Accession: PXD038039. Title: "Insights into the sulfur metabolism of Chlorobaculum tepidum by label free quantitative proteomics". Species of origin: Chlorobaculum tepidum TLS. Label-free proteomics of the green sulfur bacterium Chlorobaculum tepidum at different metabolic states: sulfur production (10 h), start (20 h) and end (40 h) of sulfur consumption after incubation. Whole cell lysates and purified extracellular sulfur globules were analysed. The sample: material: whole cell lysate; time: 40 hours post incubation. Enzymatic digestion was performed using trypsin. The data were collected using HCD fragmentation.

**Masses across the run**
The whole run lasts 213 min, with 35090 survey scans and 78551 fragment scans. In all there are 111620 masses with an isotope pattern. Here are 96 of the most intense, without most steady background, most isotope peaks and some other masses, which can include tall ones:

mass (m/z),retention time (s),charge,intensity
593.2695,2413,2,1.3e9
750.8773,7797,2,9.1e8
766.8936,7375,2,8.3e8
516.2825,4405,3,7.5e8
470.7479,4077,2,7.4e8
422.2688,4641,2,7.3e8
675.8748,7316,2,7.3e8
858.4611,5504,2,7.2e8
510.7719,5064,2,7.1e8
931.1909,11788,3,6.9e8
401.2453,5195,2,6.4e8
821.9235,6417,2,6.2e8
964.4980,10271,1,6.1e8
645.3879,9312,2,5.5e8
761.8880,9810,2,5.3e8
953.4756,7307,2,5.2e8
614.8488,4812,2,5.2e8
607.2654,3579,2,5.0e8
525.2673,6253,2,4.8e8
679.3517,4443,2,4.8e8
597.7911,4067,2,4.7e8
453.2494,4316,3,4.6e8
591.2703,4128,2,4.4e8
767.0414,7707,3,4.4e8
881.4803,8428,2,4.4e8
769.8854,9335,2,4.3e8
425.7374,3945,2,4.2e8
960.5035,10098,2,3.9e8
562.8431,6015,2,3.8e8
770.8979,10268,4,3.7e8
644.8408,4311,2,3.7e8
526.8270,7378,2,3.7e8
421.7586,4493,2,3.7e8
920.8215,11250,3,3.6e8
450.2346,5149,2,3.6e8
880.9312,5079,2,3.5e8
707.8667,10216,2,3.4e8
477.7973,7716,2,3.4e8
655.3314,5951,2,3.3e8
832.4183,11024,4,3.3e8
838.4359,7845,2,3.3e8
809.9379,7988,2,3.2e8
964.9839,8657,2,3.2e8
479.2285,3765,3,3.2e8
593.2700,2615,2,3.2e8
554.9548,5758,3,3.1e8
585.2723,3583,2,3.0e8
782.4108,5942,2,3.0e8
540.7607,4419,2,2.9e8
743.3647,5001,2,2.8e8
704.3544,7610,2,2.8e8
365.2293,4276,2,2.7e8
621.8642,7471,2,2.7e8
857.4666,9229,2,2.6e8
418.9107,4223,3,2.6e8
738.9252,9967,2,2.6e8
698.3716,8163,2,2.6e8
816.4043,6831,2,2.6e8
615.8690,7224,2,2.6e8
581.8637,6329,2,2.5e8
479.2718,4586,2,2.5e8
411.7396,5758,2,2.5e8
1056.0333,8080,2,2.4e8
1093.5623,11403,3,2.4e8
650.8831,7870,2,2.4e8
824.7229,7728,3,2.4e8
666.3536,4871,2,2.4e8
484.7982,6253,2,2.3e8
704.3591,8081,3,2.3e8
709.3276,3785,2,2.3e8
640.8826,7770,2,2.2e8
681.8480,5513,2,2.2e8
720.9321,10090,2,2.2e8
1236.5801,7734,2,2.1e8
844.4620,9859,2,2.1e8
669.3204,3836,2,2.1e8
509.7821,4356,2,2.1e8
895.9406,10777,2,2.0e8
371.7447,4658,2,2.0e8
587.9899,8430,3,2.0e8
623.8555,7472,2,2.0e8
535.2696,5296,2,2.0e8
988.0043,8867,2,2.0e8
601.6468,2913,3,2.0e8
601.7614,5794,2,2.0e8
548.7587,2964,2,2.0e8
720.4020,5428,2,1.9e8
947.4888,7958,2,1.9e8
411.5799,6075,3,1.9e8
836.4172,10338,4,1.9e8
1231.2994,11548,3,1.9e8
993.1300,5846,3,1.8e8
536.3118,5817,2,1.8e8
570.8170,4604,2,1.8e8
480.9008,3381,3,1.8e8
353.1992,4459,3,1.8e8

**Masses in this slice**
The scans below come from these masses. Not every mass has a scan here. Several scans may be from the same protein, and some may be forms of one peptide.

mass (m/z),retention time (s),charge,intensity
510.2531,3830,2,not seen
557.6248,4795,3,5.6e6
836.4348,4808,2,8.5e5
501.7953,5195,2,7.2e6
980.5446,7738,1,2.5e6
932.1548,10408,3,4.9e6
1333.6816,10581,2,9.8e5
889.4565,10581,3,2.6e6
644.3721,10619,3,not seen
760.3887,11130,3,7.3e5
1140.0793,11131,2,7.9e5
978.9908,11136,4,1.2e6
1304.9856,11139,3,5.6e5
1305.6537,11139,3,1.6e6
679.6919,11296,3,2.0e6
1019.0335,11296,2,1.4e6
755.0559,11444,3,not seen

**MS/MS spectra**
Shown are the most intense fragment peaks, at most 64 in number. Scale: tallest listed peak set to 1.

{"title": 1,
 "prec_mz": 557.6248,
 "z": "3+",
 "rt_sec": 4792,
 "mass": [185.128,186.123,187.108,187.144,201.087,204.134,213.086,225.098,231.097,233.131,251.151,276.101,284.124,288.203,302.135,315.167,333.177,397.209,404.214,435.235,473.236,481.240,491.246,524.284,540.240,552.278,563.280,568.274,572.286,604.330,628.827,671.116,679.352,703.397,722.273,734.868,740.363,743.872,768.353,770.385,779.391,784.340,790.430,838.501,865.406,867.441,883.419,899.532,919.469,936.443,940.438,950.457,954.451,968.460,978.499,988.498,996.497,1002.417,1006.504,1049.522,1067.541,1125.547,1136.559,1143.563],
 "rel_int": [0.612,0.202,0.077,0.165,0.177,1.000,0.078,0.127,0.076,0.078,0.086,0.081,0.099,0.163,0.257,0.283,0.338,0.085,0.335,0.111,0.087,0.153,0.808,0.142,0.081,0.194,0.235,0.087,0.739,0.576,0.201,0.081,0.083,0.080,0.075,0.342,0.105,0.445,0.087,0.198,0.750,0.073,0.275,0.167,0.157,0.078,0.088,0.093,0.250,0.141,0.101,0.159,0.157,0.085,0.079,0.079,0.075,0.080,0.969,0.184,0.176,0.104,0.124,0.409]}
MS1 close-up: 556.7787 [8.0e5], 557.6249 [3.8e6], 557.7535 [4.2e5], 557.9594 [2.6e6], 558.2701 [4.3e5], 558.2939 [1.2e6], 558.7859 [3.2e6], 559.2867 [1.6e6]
Proposed peptides:
1. LAETLHSESVISAEGK, probability 0.99
Assignments: 204.134 (y2) | 333.177 (y3) | 404.214 (y4) | 491.246 (y5) | 604.330 (y6) | 703.397 (y7) | 790.430 (y8) | 919.469 (y9) | 1006.504 (y10) | 1143.563 (y11) | 572.286 (y11^2) | 628.827 (y12^2) | 679.352 (y13^2) | 743.872 (y14^2) | 779.391 (y15^2) | 185.128 (b2) | 968.460 (b9) | 1067.541 (b10) | 186.123 (y2-H2O) | 187.108 (y2-NH3) | 315.167 (y3-H2O) | 473.236 (y5-H2O) | 988.498 (y10-H2O) | 1125.547 (y11-H2O) | 563.280 (y11-H2O^2) | 734.868 (y14-H2O^2) | 770.385 (y15-H2O^2) | 397.209 (b4-H2O) | 950.457 (b9-H2O) | 1049.522 (b10-H2O) | 201.087 (AE internal) | 213.086 (ET-H2O internal) | 225.098 (HS internal) | 231.097 (ET internal) | 251.151 (LH internal) | 284.124 (AET-H2O internal) | 302.135 (AET internal) | 481.240 (ETLH internal)

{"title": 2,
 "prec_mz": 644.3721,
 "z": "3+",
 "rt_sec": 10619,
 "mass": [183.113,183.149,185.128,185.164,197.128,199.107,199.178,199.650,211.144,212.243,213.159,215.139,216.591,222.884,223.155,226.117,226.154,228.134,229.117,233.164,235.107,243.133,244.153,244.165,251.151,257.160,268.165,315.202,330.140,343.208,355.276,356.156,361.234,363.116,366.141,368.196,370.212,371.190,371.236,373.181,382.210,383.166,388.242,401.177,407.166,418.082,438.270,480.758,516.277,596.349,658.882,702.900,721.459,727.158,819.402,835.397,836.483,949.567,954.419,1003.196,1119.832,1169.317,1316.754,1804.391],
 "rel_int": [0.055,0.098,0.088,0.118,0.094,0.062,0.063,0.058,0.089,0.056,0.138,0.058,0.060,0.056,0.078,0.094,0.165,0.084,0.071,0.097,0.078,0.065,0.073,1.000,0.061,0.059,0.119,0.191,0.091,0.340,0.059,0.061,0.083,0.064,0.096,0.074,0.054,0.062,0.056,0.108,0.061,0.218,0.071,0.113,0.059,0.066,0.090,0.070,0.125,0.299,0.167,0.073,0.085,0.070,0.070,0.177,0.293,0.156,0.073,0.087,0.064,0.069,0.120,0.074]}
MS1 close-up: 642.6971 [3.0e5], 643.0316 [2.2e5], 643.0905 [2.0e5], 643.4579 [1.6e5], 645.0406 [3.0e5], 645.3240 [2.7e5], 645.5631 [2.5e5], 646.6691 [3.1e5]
Proposed peptides:
1. IGPLFSPGNVIDAVLYKK, probability 0.90
Assignments: 438.270 (y3) | 721.459 (y6) | 361.234 (y6^2) | 836.483 (y7) | 949.567 (y8) | 1316.754 (y12) | 658.882 (y12^2) | 268.165 (b3)

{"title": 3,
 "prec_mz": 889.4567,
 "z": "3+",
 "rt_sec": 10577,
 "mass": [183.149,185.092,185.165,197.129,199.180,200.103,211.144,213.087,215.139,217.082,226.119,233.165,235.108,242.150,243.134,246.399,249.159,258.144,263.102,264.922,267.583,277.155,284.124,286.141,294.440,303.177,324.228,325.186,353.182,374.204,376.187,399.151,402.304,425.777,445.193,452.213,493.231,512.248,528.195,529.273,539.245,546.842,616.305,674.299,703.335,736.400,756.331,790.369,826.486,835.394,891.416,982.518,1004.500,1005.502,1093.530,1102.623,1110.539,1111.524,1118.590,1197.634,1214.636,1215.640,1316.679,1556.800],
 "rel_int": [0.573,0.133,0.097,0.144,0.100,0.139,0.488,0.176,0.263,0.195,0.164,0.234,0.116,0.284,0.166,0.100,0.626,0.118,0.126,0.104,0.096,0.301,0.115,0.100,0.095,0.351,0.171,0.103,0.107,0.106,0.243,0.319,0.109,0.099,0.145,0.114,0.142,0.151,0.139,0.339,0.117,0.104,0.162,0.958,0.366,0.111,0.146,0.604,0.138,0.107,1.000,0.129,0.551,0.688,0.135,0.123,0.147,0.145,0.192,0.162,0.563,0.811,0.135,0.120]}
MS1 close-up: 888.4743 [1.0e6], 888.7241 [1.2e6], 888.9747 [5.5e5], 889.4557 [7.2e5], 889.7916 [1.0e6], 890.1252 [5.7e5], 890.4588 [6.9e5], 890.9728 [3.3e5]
Proposed peptides:
1. YLTDLDFIEIQTPILTSSSPEGAR, probability 0.90
Assignments: 303.177 (y3) | 529.273 (y5) | 616.305 (y6) | 703.335 (y7) | 790.369 (y8) | 891.416 (y9) | 1004.500 (y10) | 1214.636 (y12) | 277.155 (b2) | 493.231 (b4) | 1110.539 (b9) | 512.248 (y5-NH3) | 249.159 (a2) | 284.124 (PEG internal) | 324.228 (PIL internal) | 376.187 (LDF internal) | 445.193 (TDLD internal) | 1005.502 (y10 13C) | 1215.640 (y12 13C)

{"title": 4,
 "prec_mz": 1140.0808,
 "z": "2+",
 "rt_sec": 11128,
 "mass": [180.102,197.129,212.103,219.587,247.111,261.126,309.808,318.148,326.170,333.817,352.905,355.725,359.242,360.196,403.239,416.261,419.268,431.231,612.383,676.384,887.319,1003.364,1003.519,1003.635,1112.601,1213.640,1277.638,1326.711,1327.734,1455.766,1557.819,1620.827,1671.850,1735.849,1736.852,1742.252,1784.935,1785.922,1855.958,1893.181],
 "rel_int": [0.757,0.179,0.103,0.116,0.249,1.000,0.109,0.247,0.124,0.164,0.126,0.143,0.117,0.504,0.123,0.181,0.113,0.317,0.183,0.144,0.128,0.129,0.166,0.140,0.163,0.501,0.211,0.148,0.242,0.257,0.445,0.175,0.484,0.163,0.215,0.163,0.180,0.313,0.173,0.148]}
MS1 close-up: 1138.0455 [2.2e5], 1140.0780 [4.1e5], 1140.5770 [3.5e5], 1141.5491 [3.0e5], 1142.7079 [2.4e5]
Proposed peptides:
1. IM[Oxidation]VALDTEITEELEM[Oxidation]LGLAR, probability 0.90
Assignments: 359.242 (y3) | 416.261 (y4) | 676.384 (y6) | 1277.638 (y11) | 1620.827 (y14) | 1735.849 (y15) | 261.126 (b2) | 360.196 (b3) | 431.231 (b4) | 612.383 (y6-CH4SO) | 1112.601 (y10-CH4SO) | 1213.640 (y11-CH4SO) | 1455.766 (y13-CH4SO) | 1671.850 (y15-CH4SO) | 1784.935 (y16-CH4SO) | 1855.958 (y17-CH4SO) | 197.129 (b2-CH4SO) | 403.239 (a4) | 318.148 (M[Oxidation]VA internal) | 1736.852 (y15 13C)

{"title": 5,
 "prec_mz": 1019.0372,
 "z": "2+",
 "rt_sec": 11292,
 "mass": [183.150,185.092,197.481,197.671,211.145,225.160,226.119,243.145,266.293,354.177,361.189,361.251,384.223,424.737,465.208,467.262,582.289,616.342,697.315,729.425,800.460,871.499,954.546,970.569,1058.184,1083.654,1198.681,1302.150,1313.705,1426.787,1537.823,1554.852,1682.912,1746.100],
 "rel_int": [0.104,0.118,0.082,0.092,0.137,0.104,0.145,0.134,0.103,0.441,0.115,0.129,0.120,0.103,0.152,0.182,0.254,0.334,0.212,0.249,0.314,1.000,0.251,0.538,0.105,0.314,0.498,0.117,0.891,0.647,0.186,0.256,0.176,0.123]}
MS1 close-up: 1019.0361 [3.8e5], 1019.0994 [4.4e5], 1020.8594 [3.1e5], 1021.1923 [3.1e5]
Proposed peptides:
1. EGAPGAQLDDLVAALGALAER, probability 0.99
Assignments: 616.342 (y6) | 729.425 (y7) | 800.460 (y8) | 871.499 (y9) | 970.569 (y10) | 1083.654 (y11) | 1198.681 (y12) | 1313.705 (y13) | 1426.787 (y14) | 1554.852 (y15) | 1682.912 (y17) | 1537.823 (y15-NH3) | 465.208 (b6-H2O) | 226.119 (GAP internal) | 354.177 (PGAQ internal) | 467.262 (PGAQL internal) | 582.289 (PGAQLD internal)

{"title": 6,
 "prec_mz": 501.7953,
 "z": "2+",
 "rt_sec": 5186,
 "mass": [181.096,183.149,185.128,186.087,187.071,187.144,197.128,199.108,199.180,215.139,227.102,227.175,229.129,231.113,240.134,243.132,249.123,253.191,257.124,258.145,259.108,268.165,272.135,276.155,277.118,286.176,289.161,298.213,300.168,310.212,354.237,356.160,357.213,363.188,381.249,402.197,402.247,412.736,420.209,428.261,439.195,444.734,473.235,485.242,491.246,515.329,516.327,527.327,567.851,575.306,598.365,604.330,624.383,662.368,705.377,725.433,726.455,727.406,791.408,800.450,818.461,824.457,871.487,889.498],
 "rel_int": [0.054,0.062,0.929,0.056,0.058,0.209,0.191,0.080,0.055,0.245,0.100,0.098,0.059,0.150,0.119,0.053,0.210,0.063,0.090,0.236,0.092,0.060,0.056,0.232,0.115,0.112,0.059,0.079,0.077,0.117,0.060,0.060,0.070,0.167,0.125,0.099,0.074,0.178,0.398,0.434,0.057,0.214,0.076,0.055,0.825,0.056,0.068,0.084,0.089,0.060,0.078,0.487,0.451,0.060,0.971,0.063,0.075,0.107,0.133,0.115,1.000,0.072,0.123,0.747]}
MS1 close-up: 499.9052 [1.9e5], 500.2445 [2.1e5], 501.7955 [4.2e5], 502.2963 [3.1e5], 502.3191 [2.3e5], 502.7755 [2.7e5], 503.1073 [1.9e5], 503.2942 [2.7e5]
Proposed peptides:
1. IALTIAGSEK, probability 0.99
Assignments: 276.155 (y2) | 363.188 (y3) | 420.209 (y4) | 491.246 (y5) | 604.330 (y6) | 705.377 (y7) | 818.461 (y8) | 889.498 (y9) | 185.128 (b2) | 298.213 (b3) | 258.145 (y2-H2O) | 402.197 (y4-H2O) | 473.235 (y5-H2O) | 800.450 (y8-H2O) | 871.487 (y9-H2O) | 381.249 (b4-H2O) | 187.144 (LT-CO internal) | 197.128 (LT-H2O internal) | 215.139 (LT internal) | 268.165 (ALT-H2O internal) | 286.176 (ALT internal)
Probable second peptide in the scan: LPEM[Oxidation]LLNR, 2+, precursor 501.28. Ions: 289.161 (y2) | 402.247 (y3) | 515.329 (y4) | 662.368 (y5) | 791.408 (y6)

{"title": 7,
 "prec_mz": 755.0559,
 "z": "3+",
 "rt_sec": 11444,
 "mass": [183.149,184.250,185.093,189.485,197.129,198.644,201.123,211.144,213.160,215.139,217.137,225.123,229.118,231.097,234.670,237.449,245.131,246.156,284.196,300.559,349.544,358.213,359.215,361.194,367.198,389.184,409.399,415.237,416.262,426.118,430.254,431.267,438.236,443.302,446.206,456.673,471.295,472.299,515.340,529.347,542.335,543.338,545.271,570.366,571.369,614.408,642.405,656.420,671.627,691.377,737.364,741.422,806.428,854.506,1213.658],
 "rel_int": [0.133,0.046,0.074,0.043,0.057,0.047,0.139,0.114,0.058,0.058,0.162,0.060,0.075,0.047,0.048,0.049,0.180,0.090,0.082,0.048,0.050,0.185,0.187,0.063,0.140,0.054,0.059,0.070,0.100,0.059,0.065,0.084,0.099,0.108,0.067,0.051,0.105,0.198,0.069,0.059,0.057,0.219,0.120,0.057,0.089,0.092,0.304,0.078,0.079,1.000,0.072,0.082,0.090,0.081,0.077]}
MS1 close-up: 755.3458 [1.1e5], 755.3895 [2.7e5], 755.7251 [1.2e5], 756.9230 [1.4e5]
Against scan 4, this peptide measures about 16.00 Da lighter. Shared peaks include scan 4's y4. Moved by the same mass: scan 4's b2 to 245.131, b4 to 415.237.
Proposed peptides:
1. IMVALDTEITEELEM[Oxidation]LGLAR, probability 0.90
Assignments: 246.156 (y2) | 416.262 (y4) | 529.347 (y5) | 245.131 (b2) | 415.237 (b4) | 741.422 (y7-CH4SO) | 854.506 (y8-CH4SO) | 217.137 (a2)

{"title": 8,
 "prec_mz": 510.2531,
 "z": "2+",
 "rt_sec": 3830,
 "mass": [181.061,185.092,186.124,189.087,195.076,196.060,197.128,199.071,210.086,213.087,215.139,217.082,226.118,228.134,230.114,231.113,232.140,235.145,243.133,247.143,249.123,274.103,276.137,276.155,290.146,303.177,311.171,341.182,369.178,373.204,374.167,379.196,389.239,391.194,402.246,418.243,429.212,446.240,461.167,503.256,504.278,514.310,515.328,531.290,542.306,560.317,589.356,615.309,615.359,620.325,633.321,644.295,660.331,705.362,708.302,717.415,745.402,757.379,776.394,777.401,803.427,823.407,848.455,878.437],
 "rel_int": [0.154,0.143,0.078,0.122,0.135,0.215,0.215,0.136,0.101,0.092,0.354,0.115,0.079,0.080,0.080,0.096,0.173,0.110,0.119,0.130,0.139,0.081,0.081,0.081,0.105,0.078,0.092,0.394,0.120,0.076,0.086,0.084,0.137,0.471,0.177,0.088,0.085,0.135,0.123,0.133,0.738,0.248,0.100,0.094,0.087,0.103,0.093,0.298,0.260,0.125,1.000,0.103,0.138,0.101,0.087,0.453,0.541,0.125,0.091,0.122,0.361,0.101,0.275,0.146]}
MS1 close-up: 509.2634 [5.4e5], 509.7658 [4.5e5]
Proposed peptides:
1. ESGLEITDR, probability 0.99
Assignments: 290.146 (y2) | 391.194 (y3) | 504.278 (y4) | 633.321 (y5) | 803.427 (y7) | 217.082 (b2) | 274.103 (b3) | 374.167 (y3-NH3) | 615.309 (y5-H2O) | 199.071 (b2-H2O) | 369.178 (b4-H2O) | 189.087 (a2)

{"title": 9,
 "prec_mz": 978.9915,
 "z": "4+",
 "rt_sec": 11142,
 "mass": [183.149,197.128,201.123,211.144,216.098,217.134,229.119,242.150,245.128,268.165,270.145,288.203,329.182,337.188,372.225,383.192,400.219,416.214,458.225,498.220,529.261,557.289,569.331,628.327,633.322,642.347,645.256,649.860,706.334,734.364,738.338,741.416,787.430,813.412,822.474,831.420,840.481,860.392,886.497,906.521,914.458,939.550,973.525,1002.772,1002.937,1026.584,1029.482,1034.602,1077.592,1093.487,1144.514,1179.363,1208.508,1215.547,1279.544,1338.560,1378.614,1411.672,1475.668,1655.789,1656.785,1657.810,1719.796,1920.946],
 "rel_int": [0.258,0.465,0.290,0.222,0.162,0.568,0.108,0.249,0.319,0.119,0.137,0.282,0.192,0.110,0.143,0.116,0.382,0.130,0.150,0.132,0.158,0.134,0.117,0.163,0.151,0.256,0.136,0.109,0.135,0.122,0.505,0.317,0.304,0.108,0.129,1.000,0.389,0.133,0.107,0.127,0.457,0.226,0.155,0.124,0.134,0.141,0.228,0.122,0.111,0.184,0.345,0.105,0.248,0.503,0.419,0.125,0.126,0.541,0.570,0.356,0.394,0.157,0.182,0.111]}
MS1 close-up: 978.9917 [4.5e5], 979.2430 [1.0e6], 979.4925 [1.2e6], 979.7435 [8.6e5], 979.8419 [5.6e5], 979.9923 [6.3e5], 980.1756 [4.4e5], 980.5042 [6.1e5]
Proposed peptides:
1. LASGAIEVVVSSIQIESNADPLPFPVADDM[Oxidation]PTSEELR, probability 0.90
Assignments: 288.203 (y2) | 633.322 (y5) | 734.364 (y6) | 831.420 (y7) | 416.214 (y7^2) | 1093.487 (y9) | 1208.508 (y10) | 1279.544 (y11) | 1378.614 (y12) | 1475.668 (y13) | 738.338 (y13^2) | 1719.796 (y15) | 860.392 (y15^2) | 329.182 (b4) | 400.219 (b5) | 642.347 (b7) | 741.416 (b8) | 840.481 (b9) | 939.550 (b10) | 1026.584 (b11) | 529.261 (y4-NH3) | 813.412 (y7-H2O) | 914.458 (y8-CH4SO) | 1029.482 (y9-CH4SO) | 1144.514 (y10-CH4SO) | 1215.547 (y11-CH4SO) | 1411.672 (y13-CH4SO) | 706.334 (y13-CH4SO^2) | 1655.789 (y15-CH4SO) | 822.474 (b9-H2O) | 372.225 (a5) | 183.149 (PL-CO internal) | 197.128 (PV internal) | 201.123 (SI internal) | 211.144 (PL internal) | 216.098 (ASG internal) | 217.134 (PF-CO internal) | 229.119 (EV internal) | 242.150 (IQ internal) | 245.128 (PF internal) | 268.165 (PVA internal) | 383.192 (PVAD internal) | 458.225 (QIES internal) | 498.220 (PVADD internal) | 645.256 (PVADDM[Oxidation] internal) | 1656.785 (y15-CH4SO 13C)

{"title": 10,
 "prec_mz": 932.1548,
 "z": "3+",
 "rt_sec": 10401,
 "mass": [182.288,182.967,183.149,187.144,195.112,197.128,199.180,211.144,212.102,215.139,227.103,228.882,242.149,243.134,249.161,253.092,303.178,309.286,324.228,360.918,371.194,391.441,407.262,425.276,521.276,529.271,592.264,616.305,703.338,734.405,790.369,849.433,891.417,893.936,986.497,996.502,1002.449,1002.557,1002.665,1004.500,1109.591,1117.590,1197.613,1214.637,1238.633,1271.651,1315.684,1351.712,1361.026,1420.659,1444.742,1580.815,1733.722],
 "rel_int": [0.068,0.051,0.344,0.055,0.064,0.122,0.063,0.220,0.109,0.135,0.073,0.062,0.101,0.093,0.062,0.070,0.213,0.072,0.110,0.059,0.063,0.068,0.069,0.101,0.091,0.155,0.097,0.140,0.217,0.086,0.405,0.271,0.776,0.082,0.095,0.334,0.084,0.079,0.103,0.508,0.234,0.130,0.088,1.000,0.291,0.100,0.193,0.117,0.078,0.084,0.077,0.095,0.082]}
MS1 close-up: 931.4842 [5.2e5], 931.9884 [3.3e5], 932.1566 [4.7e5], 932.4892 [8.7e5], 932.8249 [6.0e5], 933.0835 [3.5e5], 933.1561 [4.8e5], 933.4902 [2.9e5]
Against scan 3, the neutral mass is about 128.09 Da heavier. Shared peaks include scan 3's y3, y5, y6, y7, y8, y9, y10 and y12. Shifted by that mass: scan 3's b9 to 1238.633 (b10 here).
Proposed peptides:
1. KYLTDLDFIEIQTPILTSSSPEGAR, probability 0.99
Assignments: 303.178 (y3) | 529.271 (y5) | 616.305 (y6) | 703.338 (y7) | 790.369 (y8) | 891.417 (y9) | 1004.500 (y10) | 1117.590 (y11) | 1214.637 (y12) | 1315.684 (y13) | 734.405 (b6) | 849.433 (b7) | 996.502 (b8) | 1109.591 (b9) | 1238.633 (b10) | 1351.712 (b11) | 1580.815 (b13) | 986.497 (y10-H2O) | 1197.613 (y12-NH3) | 183.149 (PI-CO internal) | 187.144 (LT-CO internal) | 197.128 (LT-H2O internal) | 211.144 (PI internal) | 215.139 (LT internal) | 227.103 (PE internal) | 242.149 (IQ internal) | 243.134 (IE internal) | 324.228 (PIL internal) | 371.194 (EIQ internal) | 425.276 (TPIL internal)

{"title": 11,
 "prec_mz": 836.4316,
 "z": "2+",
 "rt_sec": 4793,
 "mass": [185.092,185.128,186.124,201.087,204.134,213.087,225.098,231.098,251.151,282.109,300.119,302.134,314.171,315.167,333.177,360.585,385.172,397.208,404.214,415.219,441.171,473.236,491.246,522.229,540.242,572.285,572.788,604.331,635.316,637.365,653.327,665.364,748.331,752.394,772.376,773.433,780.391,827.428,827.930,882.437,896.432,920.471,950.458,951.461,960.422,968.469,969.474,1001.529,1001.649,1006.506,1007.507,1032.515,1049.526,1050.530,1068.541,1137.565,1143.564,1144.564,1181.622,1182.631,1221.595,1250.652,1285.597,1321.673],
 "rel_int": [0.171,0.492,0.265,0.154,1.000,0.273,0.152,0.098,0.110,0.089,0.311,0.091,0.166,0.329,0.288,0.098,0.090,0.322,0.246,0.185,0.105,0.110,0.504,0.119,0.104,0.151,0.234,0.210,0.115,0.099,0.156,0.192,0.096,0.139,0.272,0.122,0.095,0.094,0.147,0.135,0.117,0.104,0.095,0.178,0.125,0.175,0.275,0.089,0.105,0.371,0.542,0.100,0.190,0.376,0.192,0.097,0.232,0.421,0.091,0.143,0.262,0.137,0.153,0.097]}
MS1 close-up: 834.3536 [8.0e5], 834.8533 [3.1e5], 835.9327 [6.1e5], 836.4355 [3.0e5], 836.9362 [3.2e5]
Proposed peptides:
1. LAETLHSESVISAEGK isolated at M+1, probability 0.99
Assignments: 204.134 (y2) | 333.177 (y3) | 404.214 (y4) | 491.246 (y5) | 604.331 (y6) | 1006.506 (y10) | 1143.564 (y11) | 572.285 (y11^2) | 185.128 (b2) | 314.171 (b3) | 415.219 (b4) | 665.364 (b6) | 752.394 (b7) | 968.469 (b9) | 186.124 (y2-H2O) | 315.167 (y3-H2O) | 473.236 (y5-H2O) | 397.208 (b4-H2O) | 950.458 (b9-H2O) | 1049.526 (b10-H2O) | 637.365 (a6) | 827.428 (precursor-NH3^2) | 201.087 (AE internal) | 213.087 (ET-H2O internal) | 225.098 (HS internal) | 231.098 (ET internal) | 251.151 (LH internal) | 302.134 (AET internal) | 441.171 (HSES internal) | 572.788 (y11^2 13C) | 827.930 (precursor-NH3^2 13C) | 951.461 (b9-H2O 13C) | 969.474 (b9 13C) | 1007.507 (y10 13C) | 1050.530 (b10-H2O 13C) | 1144.564 (y11 13C)

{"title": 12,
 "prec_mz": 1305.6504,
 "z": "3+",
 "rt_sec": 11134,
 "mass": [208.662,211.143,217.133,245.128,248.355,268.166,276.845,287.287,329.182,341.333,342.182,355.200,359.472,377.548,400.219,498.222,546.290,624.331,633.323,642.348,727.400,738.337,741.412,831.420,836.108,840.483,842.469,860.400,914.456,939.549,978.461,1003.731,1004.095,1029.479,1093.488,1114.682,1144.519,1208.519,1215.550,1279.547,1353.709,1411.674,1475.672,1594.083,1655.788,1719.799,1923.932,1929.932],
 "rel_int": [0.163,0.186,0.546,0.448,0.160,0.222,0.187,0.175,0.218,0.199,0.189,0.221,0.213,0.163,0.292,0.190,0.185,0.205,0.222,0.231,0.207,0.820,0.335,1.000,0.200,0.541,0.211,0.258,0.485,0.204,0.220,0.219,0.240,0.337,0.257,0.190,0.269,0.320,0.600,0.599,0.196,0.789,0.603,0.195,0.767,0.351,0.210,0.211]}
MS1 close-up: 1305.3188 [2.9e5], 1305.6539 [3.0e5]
Proposed peptides:
1. LASGAIEVVVSSIQIESNADPLPFPVADDM[Oxidation]PTSEELR isolated at M+2, probability 0.40
2. LASGAIEVVVSSIQIESN[Deamidated]ADPLPFPVADDM[Oxidation]PTSEELR isolated at M+1, probability 0.40
3. LASGAIEVVVSSIQ[Deamidated]IESNADPLPFPVADDM[Oxidation]PTSEELR isolated at M+1, probability 0.10
Assignments for the first candidate: 546.290 (y4) | 633.323 (y5) | 831.420 (y7) | 978.461 (y8) | 1093.488 (y9) | 1208.519 (y10) | 1279.547 (y11) | 1475.672 (y13) | 738.337 (y13^2) | 1719.799 (y15) | 860.400 (y15^2) | 1929.932 (y17) | 329.182 (b4) | 400.219 (b5) | 642.348 (b7) | 741.412 (b8) | 840.483 (b9) | 939.549 (b10) | 914.456 (y8-CH4SO) | 1144.519 (y10-CH4SO) | 1215.550 (y11-CH4SO) | 1411.674 (y13-CH4SO) | 1655.788 (y15-CH4SO) | 624.331 (b7-H2O) | 211.143 (PL internal) | 217.133 (PF-CO internal) | 245.128 (PF internal) | 268.166 (PVA internal) | 342.182 (PFP internal) | 498.222 (PVADD internal)

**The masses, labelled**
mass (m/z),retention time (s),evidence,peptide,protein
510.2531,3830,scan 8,ESGLEITDR,ileS
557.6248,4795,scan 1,LAETLHSESVISAEGK,aspS
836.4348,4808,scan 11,LAETLHSESVISAEGK isolated at M+1,aspS
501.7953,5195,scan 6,IALTIAGSEK,ileS
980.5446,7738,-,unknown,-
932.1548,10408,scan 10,KYLTDLDFIEIQTPILTSSSPEGAR,aspS
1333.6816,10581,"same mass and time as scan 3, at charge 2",YLTDLDFIEIQTPILTSSSPEGAR,aspS
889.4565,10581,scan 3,YLTDLDFIEIQTPILTSSSPEGAR,aspS
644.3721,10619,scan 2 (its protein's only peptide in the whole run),IGPLFSPGNVIDAVLYKK,recO (rests on one peptide)
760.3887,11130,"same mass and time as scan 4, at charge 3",IM[Oxidation]VALDTEITEELEM[Oxidation]LGLAR,ileS
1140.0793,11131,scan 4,IM[Oxidation]VALDTEITEELEM[Oxidation]LGLAR,ileS
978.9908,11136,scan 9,LASGAIEVVVSSIQIESNADPLPFPVADDM[Oxidation]PTSEELR,aspS
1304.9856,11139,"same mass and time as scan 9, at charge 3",LASGAIEVVVSSIQIESNADPLPFPVADDM[Oxidation]PTSEELR,aspS
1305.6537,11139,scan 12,LASGAIEVVVSSIQIESNADPLPFPVADDM[Oxidation]PTSEELR isolated at M+2 (uncertain),aspS
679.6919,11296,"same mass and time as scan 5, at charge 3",EGAPGAQLDDLVAALGALAER,murE
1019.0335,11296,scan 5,EGAPGAQLDDLVAALGALAER,murE
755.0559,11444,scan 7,IMVALDTEITEELEM[Oxidation]LGLAR,ileS

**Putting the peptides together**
- Scans 1, 3, 9, 10, 11 and 12: 4 peptides of Aspartate--tRNA(Asp/Asn) ligase (aspS, Q8KCT7). These scans cover residues 73-88, 101-137 and 166-190 of its 603 residues.
- Scans 4, 6, 7 and 8: 3 peptides of Isoleucine--tRNA ligase (ileS, Q8KFL5). These scans cover residues 983-1002 and 1014-1032 of its 1084 residues.